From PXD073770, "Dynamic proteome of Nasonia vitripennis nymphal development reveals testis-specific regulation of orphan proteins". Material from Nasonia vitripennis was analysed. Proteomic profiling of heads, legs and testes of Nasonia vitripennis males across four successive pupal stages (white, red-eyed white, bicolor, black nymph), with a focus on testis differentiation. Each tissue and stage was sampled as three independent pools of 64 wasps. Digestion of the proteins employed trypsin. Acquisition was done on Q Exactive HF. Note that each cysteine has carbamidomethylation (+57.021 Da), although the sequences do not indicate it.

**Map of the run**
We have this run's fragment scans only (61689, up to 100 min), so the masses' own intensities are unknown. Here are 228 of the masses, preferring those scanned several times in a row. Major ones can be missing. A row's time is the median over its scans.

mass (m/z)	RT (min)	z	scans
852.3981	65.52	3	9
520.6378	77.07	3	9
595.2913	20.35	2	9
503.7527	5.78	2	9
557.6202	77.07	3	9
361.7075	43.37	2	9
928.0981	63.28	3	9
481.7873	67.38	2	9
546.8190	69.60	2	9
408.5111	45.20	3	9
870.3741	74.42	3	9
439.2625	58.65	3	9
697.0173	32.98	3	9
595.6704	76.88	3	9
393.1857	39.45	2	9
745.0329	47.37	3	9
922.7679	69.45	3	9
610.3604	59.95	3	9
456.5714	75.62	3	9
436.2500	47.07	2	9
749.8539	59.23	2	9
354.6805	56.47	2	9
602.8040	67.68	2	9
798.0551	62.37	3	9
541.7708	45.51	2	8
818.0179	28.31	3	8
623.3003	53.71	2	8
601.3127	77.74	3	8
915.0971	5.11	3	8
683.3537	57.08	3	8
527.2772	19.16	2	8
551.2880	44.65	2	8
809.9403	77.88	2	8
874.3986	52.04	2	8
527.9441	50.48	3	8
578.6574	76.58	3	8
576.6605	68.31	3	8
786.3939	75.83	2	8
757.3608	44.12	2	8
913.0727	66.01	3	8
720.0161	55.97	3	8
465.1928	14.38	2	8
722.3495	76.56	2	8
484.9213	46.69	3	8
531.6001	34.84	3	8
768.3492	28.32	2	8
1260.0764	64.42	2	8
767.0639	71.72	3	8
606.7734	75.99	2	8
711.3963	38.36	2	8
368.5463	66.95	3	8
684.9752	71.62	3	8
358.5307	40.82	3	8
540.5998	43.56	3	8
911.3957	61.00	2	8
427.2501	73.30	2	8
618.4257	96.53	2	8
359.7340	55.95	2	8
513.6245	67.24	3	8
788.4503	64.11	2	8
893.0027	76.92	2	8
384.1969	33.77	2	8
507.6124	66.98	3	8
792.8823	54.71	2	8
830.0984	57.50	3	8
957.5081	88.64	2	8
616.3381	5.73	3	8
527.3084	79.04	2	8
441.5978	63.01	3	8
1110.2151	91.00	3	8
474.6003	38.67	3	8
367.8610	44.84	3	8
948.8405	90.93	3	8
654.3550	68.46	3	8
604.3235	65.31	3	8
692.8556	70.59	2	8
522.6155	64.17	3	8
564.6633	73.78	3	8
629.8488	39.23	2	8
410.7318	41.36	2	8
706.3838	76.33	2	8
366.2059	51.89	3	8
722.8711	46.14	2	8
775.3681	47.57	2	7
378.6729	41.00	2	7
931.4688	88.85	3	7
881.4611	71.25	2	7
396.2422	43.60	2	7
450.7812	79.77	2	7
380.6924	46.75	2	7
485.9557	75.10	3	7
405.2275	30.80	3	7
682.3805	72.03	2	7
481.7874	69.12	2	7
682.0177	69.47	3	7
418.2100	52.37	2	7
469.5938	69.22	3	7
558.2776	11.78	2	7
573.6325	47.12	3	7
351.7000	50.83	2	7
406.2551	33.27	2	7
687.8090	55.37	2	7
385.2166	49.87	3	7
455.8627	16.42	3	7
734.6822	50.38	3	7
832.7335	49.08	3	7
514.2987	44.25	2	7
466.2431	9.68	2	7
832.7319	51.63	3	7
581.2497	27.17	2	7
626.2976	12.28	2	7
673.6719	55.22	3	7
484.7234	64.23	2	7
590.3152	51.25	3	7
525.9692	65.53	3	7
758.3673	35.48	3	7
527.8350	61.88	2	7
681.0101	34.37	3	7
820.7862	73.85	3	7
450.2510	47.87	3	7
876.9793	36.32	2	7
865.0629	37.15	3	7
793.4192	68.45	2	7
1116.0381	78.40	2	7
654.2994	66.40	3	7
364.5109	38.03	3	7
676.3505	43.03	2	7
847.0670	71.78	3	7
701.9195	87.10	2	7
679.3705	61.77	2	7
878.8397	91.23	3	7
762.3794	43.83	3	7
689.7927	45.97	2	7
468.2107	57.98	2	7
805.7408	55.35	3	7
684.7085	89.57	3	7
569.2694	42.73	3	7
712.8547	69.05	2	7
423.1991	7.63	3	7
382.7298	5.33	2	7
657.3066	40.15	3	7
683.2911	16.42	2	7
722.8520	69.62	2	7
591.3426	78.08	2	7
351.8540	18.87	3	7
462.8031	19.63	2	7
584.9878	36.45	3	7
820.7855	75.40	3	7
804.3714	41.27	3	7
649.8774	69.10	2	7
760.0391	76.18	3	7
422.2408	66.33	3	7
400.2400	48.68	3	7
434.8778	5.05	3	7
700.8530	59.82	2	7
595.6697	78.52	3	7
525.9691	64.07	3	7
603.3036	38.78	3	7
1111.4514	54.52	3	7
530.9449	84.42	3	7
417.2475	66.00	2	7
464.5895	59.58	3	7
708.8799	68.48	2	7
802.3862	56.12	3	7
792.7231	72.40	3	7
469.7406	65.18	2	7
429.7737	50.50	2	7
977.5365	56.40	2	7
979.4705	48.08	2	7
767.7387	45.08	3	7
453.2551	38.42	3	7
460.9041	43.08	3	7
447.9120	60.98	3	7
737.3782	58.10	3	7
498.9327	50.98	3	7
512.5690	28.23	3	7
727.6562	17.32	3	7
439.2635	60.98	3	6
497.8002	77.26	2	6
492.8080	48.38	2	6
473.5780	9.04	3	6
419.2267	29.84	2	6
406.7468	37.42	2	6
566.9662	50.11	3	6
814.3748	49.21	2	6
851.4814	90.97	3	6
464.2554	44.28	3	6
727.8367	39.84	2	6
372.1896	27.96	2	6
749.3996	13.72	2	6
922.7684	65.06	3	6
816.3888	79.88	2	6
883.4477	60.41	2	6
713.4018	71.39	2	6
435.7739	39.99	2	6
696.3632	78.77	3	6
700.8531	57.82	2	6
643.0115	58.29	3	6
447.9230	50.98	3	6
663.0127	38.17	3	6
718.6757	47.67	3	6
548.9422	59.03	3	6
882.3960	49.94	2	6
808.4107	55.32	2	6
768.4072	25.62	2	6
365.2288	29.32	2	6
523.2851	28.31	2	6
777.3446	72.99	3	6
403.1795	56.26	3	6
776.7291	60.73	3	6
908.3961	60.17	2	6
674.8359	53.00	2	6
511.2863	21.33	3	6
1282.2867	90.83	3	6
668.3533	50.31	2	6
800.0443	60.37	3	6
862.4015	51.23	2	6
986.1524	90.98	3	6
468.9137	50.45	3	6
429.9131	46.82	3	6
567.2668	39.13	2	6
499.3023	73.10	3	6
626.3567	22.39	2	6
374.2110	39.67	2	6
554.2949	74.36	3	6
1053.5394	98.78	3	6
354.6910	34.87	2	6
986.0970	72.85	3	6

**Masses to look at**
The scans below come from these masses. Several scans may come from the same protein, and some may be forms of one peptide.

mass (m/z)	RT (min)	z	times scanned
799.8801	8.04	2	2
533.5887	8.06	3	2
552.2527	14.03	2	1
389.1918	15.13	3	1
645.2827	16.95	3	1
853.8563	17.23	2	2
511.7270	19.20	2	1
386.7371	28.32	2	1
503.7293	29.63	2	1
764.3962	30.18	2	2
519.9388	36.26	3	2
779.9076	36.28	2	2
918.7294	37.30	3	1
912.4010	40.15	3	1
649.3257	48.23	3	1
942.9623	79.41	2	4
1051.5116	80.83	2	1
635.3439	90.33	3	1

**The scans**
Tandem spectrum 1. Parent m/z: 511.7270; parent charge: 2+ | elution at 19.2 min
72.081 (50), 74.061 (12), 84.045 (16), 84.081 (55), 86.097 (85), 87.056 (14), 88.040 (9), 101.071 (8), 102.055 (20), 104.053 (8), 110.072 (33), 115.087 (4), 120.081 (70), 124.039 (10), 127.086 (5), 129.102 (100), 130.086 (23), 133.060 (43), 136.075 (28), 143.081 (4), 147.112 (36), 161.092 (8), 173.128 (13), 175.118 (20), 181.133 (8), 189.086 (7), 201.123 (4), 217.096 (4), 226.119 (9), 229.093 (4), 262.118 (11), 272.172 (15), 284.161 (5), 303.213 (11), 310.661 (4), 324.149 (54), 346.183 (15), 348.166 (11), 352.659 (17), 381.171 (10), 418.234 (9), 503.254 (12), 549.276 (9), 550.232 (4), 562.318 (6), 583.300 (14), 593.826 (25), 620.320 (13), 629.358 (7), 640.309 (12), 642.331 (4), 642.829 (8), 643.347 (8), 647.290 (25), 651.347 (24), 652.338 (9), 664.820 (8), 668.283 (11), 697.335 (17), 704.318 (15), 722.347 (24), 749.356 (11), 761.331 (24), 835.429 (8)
Assignments:
175.118 → y1 +R
346.183 → y4 +GGG
550.232 → y6 +GM[Oxidation]
647.290 → y7 +P
324.149 → y7++
704.318 → y8 +G
352.659 → y8++
761.331 → y9 +G
381.171 → y9++
262.118 → b3 +GGF
640.309 → y8-CH4SO
697.335 → y9-CH4SO
87.056 → a2
104.053 → imm M
120.081 → imm F
Interpretation: GGFGGPGM[Oxidation]GGGR
How sure: secure, 99%
Probable co-eluting peptide: YRGM[Oxidation]GSIEAMDRK, charge 3, m/z 510.58; its peaks: y1 147.112, y2 303.213, y4 549.276, y5 620.320, b6 668.283, y6 749.356

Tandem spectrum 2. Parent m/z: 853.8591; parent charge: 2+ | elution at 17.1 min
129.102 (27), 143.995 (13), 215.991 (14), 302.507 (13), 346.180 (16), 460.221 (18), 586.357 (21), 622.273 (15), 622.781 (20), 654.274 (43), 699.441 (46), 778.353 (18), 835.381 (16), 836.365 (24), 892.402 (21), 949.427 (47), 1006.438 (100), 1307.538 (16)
Assignments:
346.180 → y3 +GNR
460.221 → y4 +N
778.353 → y8
835.381 → y9 +G
892.402 → y10 +G
949.427 → y11 +G
1006.438 → y12 +G
1307.538 → y15 +PGM[Oxidation]
654.274 → y15++
622.273 → y15-CH4SO++
622.781 → y15-CH4SO++ M+1
Interpretation: GGNGGGPGM[Oxidation]GGGGGGGFNGNR
How sure: probable, 90%

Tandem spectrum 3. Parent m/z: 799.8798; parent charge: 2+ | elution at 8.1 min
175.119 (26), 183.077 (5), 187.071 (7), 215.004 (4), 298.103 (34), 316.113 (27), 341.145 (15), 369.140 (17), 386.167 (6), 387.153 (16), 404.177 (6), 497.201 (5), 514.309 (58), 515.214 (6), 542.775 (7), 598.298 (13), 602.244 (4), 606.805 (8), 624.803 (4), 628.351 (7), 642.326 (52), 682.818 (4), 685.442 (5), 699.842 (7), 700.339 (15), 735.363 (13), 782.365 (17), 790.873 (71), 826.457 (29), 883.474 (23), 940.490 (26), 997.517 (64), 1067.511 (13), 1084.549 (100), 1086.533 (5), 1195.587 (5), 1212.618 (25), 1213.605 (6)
Assignments:
175.119 → y1 +R
514.309 → y4 +PNK
628.351 → y5 +N
826.457 → y7 +PT
883.474 → y8 +G
940.490 → y9 +G
997.517 → y10 +G
1084.549 → y11 +S
542.775 → y11++
1212.618 → y12 +Q
606.805 → y12++
642.326 → y13++ +A
699.842 → y14++ +D
735.363 → y15++ +A
316.113 → b3 +EAD
387.153 → b4 +A
515.214 → b5 +Q
602.244 → b6 +S
1067.511 → y11-NH3
1195.587 → y12-NH3
598.298 → y12-NH3++
183.077 → b2-H2O
298.103 → b3-H2O
369.140 → b4-H2O
497.201 → b5-H2O
790.873 → prec-H2O++
187.071 → internal AD
386.167 → internal ADAQ
Interpretation: EADAQSGGGPTNPNKR
How sure: secure, 99%

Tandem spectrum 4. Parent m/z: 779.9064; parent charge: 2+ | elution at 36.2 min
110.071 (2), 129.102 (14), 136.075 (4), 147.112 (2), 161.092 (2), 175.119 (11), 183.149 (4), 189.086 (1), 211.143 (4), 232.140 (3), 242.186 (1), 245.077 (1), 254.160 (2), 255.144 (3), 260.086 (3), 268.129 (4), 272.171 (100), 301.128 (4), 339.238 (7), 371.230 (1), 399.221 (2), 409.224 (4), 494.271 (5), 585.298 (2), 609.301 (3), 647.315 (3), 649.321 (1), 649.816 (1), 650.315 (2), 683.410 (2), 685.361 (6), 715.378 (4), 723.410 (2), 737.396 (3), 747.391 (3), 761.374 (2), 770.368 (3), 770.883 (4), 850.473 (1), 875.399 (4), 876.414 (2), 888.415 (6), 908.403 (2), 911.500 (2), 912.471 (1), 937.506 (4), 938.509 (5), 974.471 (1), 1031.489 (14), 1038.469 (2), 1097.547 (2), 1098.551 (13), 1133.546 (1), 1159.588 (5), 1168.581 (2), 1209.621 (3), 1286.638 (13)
Assignments:
175.119 → y1 +R
272.171 → y2 +P
647.315 → y5 +PYD
875.399 → y7 +NN
974.471 → y8 +V
1031.489 → y9 +G
1159.588 → y10 +K
685.361 → y12++ +PL
189.086 → b2 +TS
399.221 → b4 +PL
683.410 → b7 +KGV
911.500 → b9 +NN
1286.638 → b12 +PYD
254.160 → y2-H2O
255.144 → y2-NH3
268.129 → b3-H2O
161.092 → a2
371.230 → a4
770.883 → prec-NH3++
183.149 → internal PL-CO
211.143 → internal PL
242.186 → internal LK
339.238 → internal PLK
136.075 → imm Y
Interpretation: TSPLKGVNNPYDPR at M+1
How sure: secure, 99%

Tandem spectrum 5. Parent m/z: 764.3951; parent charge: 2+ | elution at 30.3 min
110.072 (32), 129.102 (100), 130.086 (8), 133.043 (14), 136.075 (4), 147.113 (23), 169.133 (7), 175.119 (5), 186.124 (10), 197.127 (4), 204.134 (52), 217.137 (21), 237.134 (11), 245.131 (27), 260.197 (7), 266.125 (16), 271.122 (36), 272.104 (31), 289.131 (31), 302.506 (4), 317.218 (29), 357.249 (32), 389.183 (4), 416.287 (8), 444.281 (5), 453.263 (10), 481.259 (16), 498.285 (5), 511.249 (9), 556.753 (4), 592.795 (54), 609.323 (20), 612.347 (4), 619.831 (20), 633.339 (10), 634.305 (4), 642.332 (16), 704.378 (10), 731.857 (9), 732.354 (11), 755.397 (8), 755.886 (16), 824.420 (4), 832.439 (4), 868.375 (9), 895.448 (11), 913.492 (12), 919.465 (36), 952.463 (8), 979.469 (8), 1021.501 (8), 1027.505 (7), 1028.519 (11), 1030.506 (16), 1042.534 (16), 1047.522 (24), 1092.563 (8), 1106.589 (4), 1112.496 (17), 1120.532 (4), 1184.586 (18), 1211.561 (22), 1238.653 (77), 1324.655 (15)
Assignments:
147.113 → y1 +K
204.134 → y2 +G
317.218 → y3 +I
416.287 → y4 +V
633.339 → y6 +GC
704.378 → y7 +A
832.439 → y8 +Q
919.465 → y9 +S
1047.522 → y10 +Q
1184.586 → y11 +H
592.795 → y11++
642.332 → y12++ +V
245.131 → b2 +ML
481.259 → b4 +VH
609.323 → b5 +Q
824.420 → b7 +SQ
895.448 → b8 +A
952.463 → b9 +G
1112.496 → b10 +C
556.753 → b10++
1211.561 → b11 +V
1324.655 → b12 +I
129.102 → y1-H2O
130.086 → y1-NH3
186.124 → y2-H2O
1030.506 → y10-NH3
217.137 → a2
453.263 → a4
755.397 → prec-H2O++
755.886 → prec-NH3++
237.134 → internal VH
266.125 → internal HQ
110.072 → imm H
133.043 → imm C(cam)
Interpretation: MLVHQSQAGCVIGK
How sure: secure, 99%

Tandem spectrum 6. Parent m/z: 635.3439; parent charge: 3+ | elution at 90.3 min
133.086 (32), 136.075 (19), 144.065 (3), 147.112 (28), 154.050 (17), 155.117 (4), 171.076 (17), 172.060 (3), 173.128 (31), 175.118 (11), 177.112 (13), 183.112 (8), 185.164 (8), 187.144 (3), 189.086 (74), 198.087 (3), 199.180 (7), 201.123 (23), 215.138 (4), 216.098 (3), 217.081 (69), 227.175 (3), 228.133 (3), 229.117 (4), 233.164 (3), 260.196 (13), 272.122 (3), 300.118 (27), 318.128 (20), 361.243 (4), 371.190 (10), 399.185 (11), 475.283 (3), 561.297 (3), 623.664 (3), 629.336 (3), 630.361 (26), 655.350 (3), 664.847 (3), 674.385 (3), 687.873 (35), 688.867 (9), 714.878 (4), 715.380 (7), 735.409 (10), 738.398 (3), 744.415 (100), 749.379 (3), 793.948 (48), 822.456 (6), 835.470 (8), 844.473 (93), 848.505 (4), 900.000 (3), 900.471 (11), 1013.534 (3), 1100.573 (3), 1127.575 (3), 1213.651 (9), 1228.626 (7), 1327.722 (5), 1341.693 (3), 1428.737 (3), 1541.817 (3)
Assignments:
147.112 → y1 +K
260.196 → y2 +I
361.243 → y3 +T
475.283 → y4 +N
630.361 → y10++
687.873 → y11++ +D
744.415 → y12++ +L
793.948 → y13++ +V
844.473 → y14++ +T
217.081 → b2 +SE
318.128 → b3 +T
735.409 → y12-H2O++
835.470 → y14-H2O++
300.118 → b3-H2O
399.185 → b4-H2O
189.086 → a2
629.336 → prec-H2O+++
173.128 → internal TV-CO
183.112 → internal TV-H2O
187.144 → internal TI-CO
198.087 → internal NT-H2O
199.180 → internal LI-CO
201.123 → internal TV
215.138 → internal TI
216.098 → internal NT
227.175 → internal LI
228.133 → internal IN
229.117 → internal LD
Interpretation: SETVLDCIRELINTIK
How sure: secure, 99%

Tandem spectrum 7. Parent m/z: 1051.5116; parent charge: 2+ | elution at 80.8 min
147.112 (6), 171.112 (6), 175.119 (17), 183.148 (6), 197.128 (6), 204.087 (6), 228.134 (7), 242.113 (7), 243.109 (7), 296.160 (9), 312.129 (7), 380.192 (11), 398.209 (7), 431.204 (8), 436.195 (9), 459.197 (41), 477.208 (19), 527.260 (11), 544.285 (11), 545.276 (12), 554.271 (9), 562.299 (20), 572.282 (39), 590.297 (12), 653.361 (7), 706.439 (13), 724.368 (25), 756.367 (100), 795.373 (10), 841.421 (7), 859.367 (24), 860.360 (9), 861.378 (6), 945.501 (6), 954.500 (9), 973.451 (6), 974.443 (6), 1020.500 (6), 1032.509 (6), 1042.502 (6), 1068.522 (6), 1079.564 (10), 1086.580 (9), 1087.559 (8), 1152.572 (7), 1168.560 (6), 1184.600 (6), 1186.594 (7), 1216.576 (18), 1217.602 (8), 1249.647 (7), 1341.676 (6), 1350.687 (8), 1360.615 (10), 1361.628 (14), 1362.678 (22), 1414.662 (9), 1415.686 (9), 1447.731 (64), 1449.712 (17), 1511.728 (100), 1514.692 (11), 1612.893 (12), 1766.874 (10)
Assignments:
175.119 → y1 +R
436.195 → y3 +M[Oxidation]N
859.367 → y8
1216.576 → y11 +PFL
1414.662 → y13 +PT
1511.728 → y14 +P
756.367 → y14++
477.208 → b6
590.297 → b7 +I
795.373 → y8-CH4SO
1152.572 → y11-CH4SO
1447.731 → y14-CH4SO
724.368 → y14-CH4SO++
312.129 → b5-H2O
459.197 → b6-H2O
572.282 → b7-H2O
562.299 → a7
1042.502 → prec-NH3++
296.160 → internal PPT
653.361 → internal PPTPFL
Interpretation: GGGGTFIPPTPFLPGGPDM[Oxidation]NR at M+1
How sure: probable, 90%

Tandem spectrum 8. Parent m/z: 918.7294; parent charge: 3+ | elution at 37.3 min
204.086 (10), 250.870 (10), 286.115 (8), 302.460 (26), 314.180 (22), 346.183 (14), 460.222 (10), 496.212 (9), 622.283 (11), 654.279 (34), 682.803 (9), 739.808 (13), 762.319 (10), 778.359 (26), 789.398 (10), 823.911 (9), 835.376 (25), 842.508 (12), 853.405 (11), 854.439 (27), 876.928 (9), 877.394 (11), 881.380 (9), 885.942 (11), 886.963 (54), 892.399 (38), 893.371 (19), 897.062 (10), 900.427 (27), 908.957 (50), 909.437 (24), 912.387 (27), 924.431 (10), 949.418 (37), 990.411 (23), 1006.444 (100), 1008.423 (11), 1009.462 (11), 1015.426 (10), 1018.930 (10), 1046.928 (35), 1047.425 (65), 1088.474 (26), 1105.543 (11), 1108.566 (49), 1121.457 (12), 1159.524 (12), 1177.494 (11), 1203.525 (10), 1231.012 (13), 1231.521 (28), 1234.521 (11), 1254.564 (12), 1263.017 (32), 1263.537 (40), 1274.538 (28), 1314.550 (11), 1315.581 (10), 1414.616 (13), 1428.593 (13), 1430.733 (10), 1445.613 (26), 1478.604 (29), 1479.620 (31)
Assignments:
346.183 → y3 +GNR
460.222 → y4 +N
778.359 → y8
835.376 → y9 +G
892.399 → y10 +G
949.418 → y11 +G
1006.444 → y12 +G
654.279 → y15++ +PGM[Oxidation]
1478.604 → y18 +GGG
739.808 → y18++
1046.928 → y25++
1177.494 → y27++ +NF
1234.521 → y29++ +GG
1263.017 → y30++ +G
1159.524 → b14
1274.538 → b15 +N[Deamidated]
1445.613 → b18 +GGG
622.283 → y15-CH4SO++
1414.616 → y18-CH4SO
1231.012 → y30-CH4SO++
496.212 → b7-NH3
1314.550 → b16-NH3
1428.593 → b18-NH3
893.371 → b22-H2O++
912.387 → prec-NH3+++
286.115 → internal NGN
1047.425 → y25++ M+1
1231.521 → y30-CH4SO++ M+1
1479.620 → y18 M+1
Interpretation: GGIGGGNFGGDRGGN[Deamidated]GGGPGM[Oxidation]GGGGGGGFNGNR at M+2
How sure: probable, 90%

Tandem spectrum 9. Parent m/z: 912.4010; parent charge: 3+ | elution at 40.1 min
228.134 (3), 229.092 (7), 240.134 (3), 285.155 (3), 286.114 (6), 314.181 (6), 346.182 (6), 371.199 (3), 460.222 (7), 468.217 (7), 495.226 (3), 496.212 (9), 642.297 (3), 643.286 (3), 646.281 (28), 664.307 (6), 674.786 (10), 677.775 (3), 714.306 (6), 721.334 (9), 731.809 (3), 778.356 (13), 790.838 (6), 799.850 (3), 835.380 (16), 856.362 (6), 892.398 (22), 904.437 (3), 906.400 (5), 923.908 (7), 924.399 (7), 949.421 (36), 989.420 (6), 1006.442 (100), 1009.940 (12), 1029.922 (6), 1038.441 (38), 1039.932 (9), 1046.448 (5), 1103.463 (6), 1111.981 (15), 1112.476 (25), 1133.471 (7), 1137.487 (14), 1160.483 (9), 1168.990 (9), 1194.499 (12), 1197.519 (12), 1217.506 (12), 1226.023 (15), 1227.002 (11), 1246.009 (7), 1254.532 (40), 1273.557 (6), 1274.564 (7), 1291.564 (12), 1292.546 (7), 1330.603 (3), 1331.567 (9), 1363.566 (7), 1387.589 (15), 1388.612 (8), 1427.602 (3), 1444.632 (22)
Compared with scan 2, this peptide measures about 1028.48 Da heavier. Recurring here: that scan's y3, y4, y8, y9, y10, y11 and y12.
Assignments:
346.182 → y3 +GNR
460.222 → y4 +N
664.307 → y6 +GF
721.334 → y7 +G
778.356 → y8 +G
835.380 → y9 +G
892.398 → y10 +G
949.421 → y11 +G
1006.442 → y12 +G
1137.487 → y13 +M
1194.499 → y14 +G
1291.564 → y15 +P
646.281 → y15++
674.786 → y16++ +G
731.809 → y18++ +GG
923.908 → y22++
1009.940 → y24++ +GD
1038.441 → y25++ +G
1111.981 → y26++ +F
1168.990 → y27++ +N
1197.519 → y28++ +G
1226.023 → y29++ +G
1254.532 → y30++ +G
228.134 → b3 +GGI
285.155 → b4 +G
1273.557 → b15
1330.603 → b16 +G
1387.589 → b17 +G
1444.632 → b18 +G
799.850 → b20++ +PG
989.420 → y12-NH3
1331.567 → y16-NH3
1029.922 → y25-NH3++
1103.463 → y26-NH3++
1160.483 → y27-NH3++
1217.506 → y29-NH3++
1246.009 → y30-NH3++
495.226 → b7-H2O
496.212 → b7-NH3
642.297 → b8-H2O
643.286 → b8-NH3
1427.602 → b18-NH3
714.306 → b18-NH3++
790.838 → b20-H2O++
856.362 → b21-H2O++
906.400 → prec-H2O+++
229.092 → internal GGN
286.114 → internal NGN
1112.476 → y26++ M+1
1274.564 → b15 M+1
Interpretation: GGIGGGNFGGDRGGNGGGPGMGGGGGGGFNGNR
How sure: secure, 99%

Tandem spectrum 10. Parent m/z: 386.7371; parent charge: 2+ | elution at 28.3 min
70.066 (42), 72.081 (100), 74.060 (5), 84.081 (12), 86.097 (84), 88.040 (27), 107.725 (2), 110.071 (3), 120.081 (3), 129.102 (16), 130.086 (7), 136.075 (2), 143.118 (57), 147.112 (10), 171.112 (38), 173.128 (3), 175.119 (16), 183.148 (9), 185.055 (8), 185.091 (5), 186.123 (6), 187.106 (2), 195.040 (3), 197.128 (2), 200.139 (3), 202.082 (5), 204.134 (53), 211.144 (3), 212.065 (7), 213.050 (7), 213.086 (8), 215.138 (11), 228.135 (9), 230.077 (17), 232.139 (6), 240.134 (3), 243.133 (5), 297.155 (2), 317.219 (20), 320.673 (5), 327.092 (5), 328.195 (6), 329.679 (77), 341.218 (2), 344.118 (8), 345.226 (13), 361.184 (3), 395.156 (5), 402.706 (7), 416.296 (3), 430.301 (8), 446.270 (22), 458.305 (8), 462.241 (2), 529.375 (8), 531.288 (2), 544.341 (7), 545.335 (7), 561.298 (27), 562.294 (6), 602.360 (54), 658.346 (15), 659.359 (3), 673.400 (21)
Assignments:
175.119 → y1 +R
232.139 → y2 +G
345.226 → y3 +I
458.305 → y4 +I
545.335 → y5 +S
602.360 → y6 +G
673.400 → y7 +A
171.112 → b2 +VA
228.135 → b3 +G
328.195 → y3-NH3
297.155 → b4-H2O
143.118 → a2
200.139 → a3
72.081 → imm V
86.097 → imm L/I
Interpretation: VAGSIIGR
How sure: secure, 99%
Probable co-eluting peptide: DNNLLGK, charge 2, m/z 387.21; its peaks: y1 147.112, y2 204.134, b2 230.077, y3 317.219, b3 344.118, y4 430.301, y5 544.341

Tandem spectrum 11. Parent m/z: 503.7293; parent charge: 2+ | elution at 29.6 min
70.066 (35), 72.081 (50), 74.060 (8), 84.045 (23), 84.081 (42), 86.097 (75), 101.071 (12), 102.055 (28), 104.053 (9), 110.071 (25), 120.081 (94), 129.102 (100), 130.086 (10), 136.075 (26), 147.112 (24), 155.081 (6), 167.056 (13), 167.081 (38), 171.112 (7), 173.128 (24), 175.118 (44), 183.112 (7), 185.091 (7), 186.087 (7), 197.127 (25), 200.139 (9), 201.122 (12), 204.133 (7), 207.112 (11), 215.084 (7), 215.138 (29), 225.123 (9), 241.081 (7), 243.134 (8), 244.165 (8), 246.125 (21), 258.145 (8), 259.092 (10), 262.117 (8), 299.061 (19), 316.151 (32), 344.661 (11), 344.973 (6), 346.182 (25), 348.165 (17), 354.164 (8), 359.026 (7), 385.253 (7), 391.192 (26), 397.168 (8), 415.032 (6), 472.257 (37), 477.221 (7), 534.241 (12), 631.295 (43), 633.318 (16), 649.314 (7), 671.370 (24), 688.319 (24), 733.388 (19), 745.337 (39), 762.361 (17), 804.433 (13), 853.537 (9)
Against scan 1, this peptide measures about 16.00 Da lighter. Recurring here: that scan's b3, y1 and y4. Shifted by that mass, divided by the ion's charge: scan 1's y6 to 534.241, y7 to 631.295, y7++ to 316.151, y8 to 688.319, y8++ to 344.661.
Assignments:
175.118 → y1 +R
346.182 → y4 +GGG
477.221 → y5 +M
534.241 → y6 +G
631.295 → y7 +P
316.151 → y7++
688.319 → y8 +G
344.661 → y8++
745.337 → y9 +G
262.117 → b3 +GGF
70.066 → imm P
104.053 → imm M
120.081 → imm F
Interpretation: GGFGGPGMGGGR
How sure: secure, 99%

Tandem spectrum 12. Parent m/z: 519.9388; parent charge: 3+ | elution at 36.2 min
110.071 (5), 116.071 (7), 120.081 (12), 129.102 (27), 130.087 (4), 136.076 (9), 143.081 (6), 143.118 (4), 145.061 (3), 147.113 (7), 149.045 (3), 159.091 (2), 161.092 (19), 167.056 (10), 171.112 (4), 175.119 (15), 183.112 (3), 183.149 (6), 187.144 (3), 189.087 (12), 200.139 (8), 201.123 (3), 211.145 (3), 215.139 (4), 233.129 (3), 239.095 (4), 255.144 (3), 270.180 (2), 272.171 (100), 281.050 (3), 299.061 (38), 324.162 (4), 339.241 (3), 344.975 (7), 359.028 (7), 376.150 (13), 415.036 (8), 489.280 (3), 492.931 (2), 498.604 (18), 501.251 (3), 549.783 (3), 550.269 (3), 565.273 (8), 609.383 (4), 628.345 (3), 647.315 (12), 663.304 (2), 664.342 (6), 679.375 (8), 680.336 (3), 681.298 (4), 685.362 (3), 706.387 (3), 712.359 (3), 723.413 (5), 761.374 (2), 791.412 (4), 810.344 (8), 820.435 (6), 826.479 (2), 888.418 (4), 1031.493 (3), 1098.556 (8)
Assignments:
175.119 → y1 +R
272.171 → y2 +P
550.269 → y4 +YD
647.315 → y5 +P
324.162 → y5++
1031.493 → y9
685.362 → y12++ +PLK
189.087 → b2 +TS
255.144 → y2-NH3
161.092 → a2
339.241 → internal PLK
376.150 → internal PYD
136.076 → imm Y
Interpretation: TSPLKGVNNPYDPR
How sure: probable, 90%

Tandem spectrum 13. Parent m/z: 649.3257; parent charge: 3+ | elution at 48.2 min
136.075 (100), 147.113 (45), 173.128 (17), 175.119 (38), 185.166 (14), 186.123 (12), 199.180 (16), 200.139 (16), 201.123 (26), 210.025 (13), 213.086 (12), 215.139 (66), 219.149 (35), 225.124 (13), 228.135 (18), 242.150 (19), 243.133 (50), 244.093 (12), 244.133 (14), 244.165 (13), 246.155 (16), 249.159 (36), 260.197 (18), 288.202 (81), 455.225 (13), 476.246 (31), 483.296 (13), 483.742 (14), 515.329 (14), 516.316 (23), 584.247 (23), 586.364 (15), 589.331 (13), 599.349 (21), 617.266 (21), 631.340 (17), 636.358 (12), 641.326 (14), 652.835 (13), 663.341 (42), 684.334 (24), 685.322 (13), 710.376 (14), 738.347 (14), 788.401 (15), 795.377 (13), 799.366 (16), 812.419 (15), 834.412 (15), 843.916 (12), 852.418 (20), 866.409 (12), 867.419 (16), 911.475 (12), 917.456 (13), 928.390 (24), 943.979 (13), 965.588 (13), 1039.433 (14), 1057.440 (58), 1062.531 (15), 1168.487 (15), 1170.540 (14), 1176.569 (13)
Assignments:
175.119 → y1 +R
288.202 → y2 +L
516.316 → y4 +ID
663.341 → y5 +M[Oxidation]
1062.531 → y9
1176.569 → y10 +N
652.835 → y11++ +K
852.418 → y15++
243.133 → b2 +LE
1170.540 → b11
599.349 → y5-CH4SO
843.916 → y15-NH3++
225.124 → b2-H2O
867.419 → b8-NH3
215.139 → a2
Interpretation: LEENGVKNGNDIM[Oxidation]IDLR
How sure: secure, 99%

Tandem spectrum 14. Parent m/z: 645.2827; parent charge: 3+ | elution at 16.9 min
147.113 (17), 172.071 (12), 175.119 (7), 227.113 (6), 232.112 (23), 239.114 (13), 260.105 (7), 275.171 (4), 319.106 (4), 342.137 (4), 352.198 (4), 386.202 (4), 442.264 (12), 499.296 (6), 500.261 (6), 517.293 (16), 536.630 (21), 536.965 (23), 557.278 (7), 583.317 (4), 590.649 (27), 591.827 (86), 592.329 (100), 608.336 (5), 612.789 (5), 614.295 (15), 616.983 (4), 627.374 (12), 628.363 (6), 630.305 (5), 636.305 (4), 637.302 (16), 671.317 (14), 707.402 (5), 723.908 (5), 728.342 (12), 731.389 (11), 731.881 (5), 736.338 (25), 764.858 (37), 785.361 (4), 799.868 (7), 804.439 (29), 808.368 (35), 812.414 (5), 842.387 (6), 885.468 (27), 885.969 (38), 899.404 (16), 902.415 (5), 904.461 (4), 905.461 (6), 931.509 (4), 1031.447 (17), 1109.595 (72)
Assignments:
175.119 → y1 +R
500.261 → y5
557.278 → y6 +G
614.295 → y7 +G
671.317 → y8 +G
728.342 → y9 +G
785.361 → y10 +G
842.387 → y11 +G
899.404 → y12 +G
630.305 → y15++ +RGF
736.338 → y17++ +PD
764.858 → y18++ +G
808.368 → y19++ +S
172.071 → b3 +GGG
319.106 → b4 +M[Oxidation]
799.868 → y19-NH3++
342.137 → b5-CH4SO
Interpretation: GGGM[Oxidation]SGPDRGFGGGGGGGGGNPR
How sure: secure, 99%

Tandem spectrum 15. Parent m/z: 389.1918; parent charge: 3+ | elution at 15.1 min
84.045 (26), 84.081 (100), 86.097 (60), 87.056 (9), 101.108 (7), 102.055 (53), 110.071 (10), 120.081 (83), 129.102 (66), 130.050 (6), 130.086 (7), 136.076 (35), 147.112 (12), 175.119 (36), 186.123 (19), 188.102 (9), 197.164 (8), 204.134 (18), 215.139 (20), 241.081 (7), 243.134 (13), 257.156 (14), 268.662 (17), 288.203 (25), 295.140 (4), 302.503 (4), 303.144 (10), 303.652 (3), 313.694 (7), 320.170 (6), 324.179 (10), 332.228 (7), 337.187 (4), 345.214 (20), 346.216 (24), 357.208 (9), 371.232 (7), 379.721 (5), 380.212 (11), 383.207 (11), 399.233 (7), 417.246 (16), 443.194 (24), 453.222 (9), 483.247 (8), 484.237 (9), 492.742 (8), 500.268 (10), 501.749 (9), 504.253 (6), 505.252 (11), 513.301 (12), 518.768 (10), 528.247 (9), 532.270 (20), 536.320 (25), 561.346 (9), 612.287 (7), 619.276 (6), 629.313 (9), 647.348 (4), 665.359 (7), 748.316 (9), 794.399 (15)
Assignments:
175.119 → y1 +R
288.203 → y2 +L
417.246 → y3 +E
532.270 → y4 +D
501.749 → y8++
320.170 → b2 +YR
505.252 → b4 +QG
399.233 → y3-H2O
492.742 → y8-H2O++
303.144 → b2-NH3
84.045 → imm E-H2O
86.097 → imm L/I
102.055 → imm E
136.076 → imm Y
Interpretation: YRQGEDELR
How sure: secure, 99%

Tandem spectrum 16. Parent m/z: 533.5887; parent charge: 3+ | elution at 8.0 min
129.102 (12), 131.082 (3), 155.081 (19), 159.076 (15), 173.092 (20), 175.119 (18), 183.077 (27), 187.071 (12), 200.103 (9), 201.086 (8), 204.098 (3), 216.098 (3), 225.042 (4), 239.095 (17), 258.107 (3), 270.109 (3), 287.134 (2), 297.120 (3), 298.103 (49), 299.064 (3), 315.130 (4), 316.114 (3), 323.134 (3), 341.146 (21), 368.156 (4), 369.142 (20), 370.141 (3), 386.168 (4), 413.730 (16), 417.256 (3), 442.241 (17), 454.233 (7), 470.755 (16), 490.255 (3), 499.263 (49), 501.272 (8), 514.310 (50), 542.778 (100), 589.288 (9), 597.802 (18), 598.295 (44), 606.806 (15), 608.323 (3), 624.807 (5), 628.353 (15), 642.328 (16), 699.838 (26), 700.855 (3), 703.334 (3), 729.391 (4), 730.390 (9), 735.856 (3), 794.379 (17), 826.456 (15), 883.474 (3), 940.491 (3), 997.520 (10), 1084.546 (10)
Same neutral mass as scan 3, in a different charge state and at about the same time. Shared peaks include that scan's y8, y9, y10, y11, y11++, y12++, y13++ and y14++.
Assignments:
175.119 → y1 +R
417.256 → y3 +NK
514.310 → y4 +P
628.353 → y5 +N
729.391 → y6 +T
826.456 → y7 +P
413.730 → y7++
883.474 → y8 +G
442.241 → y8++
940.491 → y9 +G
470.755 → y9++
997.520 → y10 +G
499.263 → y10++
1084.546 → y11 +S
542.778 → y11++
606.806 → y12++ +Q
642.328 → y13++ +A
699.838 → y14++ +D
201.086 → b2 +EA
316.114 → b3 +D
490.255 → y10-H2O++
597.802 → y12-H2O++
598.295 → y12-NH3++
183.077 → b2-H2O
298.103 → b3-H2O
369.142 → b4-H2O
173.092 → a2
155.081 → internal GP
159.076 → internal AD-CO
187.071 → internal AD
200.103 → internal AQ
216.098 → internal QS
258.107 → internal ADA
287.134 → internal AQS
315.130 → internal DAQ
386.168 → internal ADAQ
Interpretation: EADAQSGGGPTNPNKR
How sure: secure, 99%

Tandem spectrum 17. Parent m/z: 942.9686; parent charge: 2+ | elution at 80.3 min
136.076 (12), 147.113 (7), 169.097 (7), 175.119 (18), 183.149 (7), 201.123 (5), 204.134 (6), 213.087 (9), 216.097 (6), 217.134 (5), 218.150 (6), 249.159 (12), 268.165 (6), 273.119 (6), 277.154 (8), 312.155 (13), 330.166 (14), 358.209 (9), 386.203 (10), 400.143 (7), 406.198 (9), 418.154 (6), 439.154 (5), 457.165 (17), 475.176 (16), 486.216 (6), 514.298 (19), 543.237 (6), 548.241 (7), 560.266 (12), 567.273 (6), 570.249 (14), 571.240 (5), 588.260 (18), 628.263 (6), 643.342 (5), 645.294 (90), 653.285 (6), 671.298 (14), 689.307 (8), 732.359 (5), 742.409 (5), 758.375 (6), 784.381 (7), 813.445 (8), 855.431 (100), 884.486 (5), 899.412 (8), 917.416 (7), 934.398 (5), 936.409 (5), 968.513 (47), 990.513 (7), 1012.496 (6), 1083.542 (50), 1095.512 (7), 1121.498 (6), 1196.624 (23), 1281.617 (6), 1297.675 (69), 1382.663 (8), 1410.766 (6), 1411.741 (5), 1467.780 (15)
Assignments:
175.119 → y1 +R
548.241 → y5
645.294 → y6 +P
758.375 → y7 +L
855.431 → y8 +P
968.513 → y9 +L
1083.542 → y10 +D
1196.624 → y11 +I
1297.675 → y12 +T
1410.766 → y13 +I
1467.780 → y14 +G
418.154 → b5
475.176 → b6 +G
588.260 → b7 +I
689.307 → b8 +T
917.416 → b10 +ID
273.119 → y2-NH3
628.263 → y6-NH3
400.143 → b5-H2O
457.165 → b6-H2O
570.249 → b7-H2O
671.298 → b8-H2O
784.381 → b9-H2O
899.412 → b10-H2O
1012.496 → b11-H2O
560.266 → a7
216.097 → internal SGA
268.165 → internal LPG
312.155 → internal TID-H2O
330.166 → internal TID
Interpretation: SDSGAGITIDLPLPGSNDR
How sure: secure, 99%

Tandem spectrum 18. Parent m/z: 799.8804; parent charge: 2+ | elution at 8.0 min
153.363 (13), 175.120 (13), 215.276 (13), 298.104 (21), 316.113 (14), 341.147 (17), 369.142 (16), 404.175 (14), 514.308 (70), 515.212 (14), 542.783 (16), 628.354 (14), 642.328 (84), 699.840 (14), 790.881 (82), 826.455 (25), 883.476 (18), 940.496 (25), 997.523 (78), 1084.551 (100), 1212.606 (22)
Same precursor as scan 3 and at about the same time. Shared peaks include that scan's y8, y9, y10, y11, y11++, y12, y13++ and y14++.
Assignments:
175.120 → y1 +R
514.308 → y4 +PNK
628.354 → y5 +N
826.455 → y7 +PT
883.476 → y8 +G
940.496 → y9 +G
997.523 → y10 +G
1084.551 → y11 +S
542.783 → y11++
1212.606 → y12 +Q
642.328 → y13++ +A
699.840 → y14++ +D
316.113 → b3 +EAD
515.212 → b5 +AQ
298.104 → b3-H2O
369.142 → b4-H2O
790.881 → prec-H2O++
Interpretation: EADAQSGGGPTNPNKR
How sure: secure, 99%

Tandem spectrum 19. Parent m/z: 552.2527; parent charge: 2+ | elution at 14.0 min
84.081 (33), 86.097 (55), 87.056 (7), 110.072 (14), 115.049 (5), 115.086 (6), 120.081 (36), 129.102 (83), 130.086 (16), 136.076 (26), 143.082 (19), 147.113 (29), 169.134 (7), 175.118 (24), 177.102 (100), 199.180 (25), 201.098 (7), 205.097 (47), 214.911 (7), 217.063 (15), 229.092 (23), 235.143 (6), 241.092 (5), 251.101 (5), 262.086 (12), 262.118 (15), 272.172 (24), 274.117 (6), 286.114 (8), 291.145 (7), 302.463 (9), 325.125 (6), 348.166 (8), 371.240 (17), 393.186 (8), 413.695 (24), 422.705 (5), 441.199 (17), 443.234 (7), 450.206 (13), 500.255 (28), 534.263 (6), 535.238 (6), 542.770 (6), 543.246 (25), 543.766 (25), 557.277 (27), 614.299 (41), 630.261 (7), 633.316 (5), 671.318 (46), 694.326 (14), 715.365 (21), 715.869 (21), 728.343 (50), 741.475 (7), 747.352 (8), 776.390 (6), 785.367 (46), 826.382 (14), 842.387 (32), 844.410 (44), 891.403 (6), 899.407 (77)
Compared with scan 14, this peptide measures about 830.34 Da lighter. Shared peaks include scan 14's y5, y6, y7, y8, y9, y10, y11 and y12.
Assignments:
175.118 → y1 +R
272.172 → y2 +P
443.234 → y4 +GN
500.255 → y5 +G
557.277 → y6 +G
614.299 → y7 +G
671.318 → y8 +G
728.343 → y9 +G
785.367 → y10 +G
393.186 → y10++
842.387 → y11 +G
899.407 → y12 +G
450.206 → y12++
205.097 → b2 +GF
262.118 → b3 +G
177.102 → a2
543.246 → prec-H2O++
115.049 → internal GG
229.092 → internal GGN
286.114 → internal GGGN
87.056 → imm N
120.081 → imm F
Interpretation: GFGGGGGGGGGNPR
How sure: secure, 99%

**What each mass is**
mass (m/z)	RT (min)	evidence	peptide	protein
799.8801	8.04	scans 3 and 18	EADAQSGGGPTNPNKR	K Homology domain-containing protein (A0A7M7QJJ6)
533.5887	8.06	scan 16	EADAQSGGGPTNPNKR	K Homology domain-containing protein (A0A7M7QJJ6)
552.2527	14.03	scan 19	GFGGGGGGGGGNPR	K Homology domain-containing protein (A0A7M7QJJ6)
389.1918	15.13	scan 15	YRQGEDELR	K Homology domain-containing protein (A0A7M7QJJ6)
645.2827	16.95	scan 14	GGGM[Oxidation]SGPDRGFGGGGGGGGGNPR	K Homology domain-containing protein (A0A7M7QJJ6)
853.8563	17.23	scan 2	GGNGGGPGM[Oxidation]GGGGGGGFNGNR	K Homology domain-containing protein (A0A7M7QJJ6)
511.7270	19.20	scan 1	GGFGGPGM[Oxidation]GGGR	K Homology domain-containing protein (A0A7M7QJJ6)
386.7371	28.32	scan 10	VAGSIIGR	K Homology domain-containing protein (A0A7M7QJJ6)
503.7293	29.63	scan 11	GGFGGPGMGGGR	K Homology domain-containing protein (A0A7M7QJJ6)
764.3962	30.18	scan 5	MLVHQSQAGCVIGK	K Homology domain-containing protein (A0A7M7QJJ6)
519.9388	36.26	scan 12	TSPLKGVNNPYDPR	K Homology domain-containing protein (A0A7M7QJJ6)
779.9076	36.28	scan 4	TSPLKGVNNPYDPR at M+1	K Homology domain-containing protein (A0A7M7QJJ6)
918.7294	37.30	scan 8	GGIGGGNFGGDRGGN[Deamidated]GGGPGM[Oxidation]GGGGGGGFNGNR at M+2	K Homology domain-containing protein (A0A7M7QJJ6)
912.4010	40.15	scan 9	GGIGGGNFGGDRGGNGGGPGMGGGGGGGFNGNR	K Homology domain-containing protein (A0A7M7QJJ6)
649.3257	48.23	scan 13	LEENGVKNGNDIM[Oxidation]IDLR	K Homology domain-containing protein (A0A7M7QJJ6)
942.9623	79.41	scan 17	SDSGAGITIDLPLPGSNDR	K Homology domain-containing protein (A0A7M7QJJ6)
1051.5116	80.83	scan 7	GGGGTFIPPTPFLPGGPDM[Oxidation]NR at M+1	K Homology domain-containing protein (A0A7M7QJJ6)
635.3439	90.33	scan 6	SETVLDCIRELINTIK	K Homology domain-containing protein (A0A7M7QJJ6)

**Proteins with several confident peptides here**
- Scans 1, 2, 3, 4, 5, 6, 7, 8, 9, 10, 11, 12, 13, 14, 15, 16, 17, 18 and 19: 14 peptides of K Homology domain-containing protein (A0A7M7QJJ6). These scans cover residues 4-28, 35-42, 90-120, 159-188, 257-289, 297-352 and 476-494 of its 524 residues.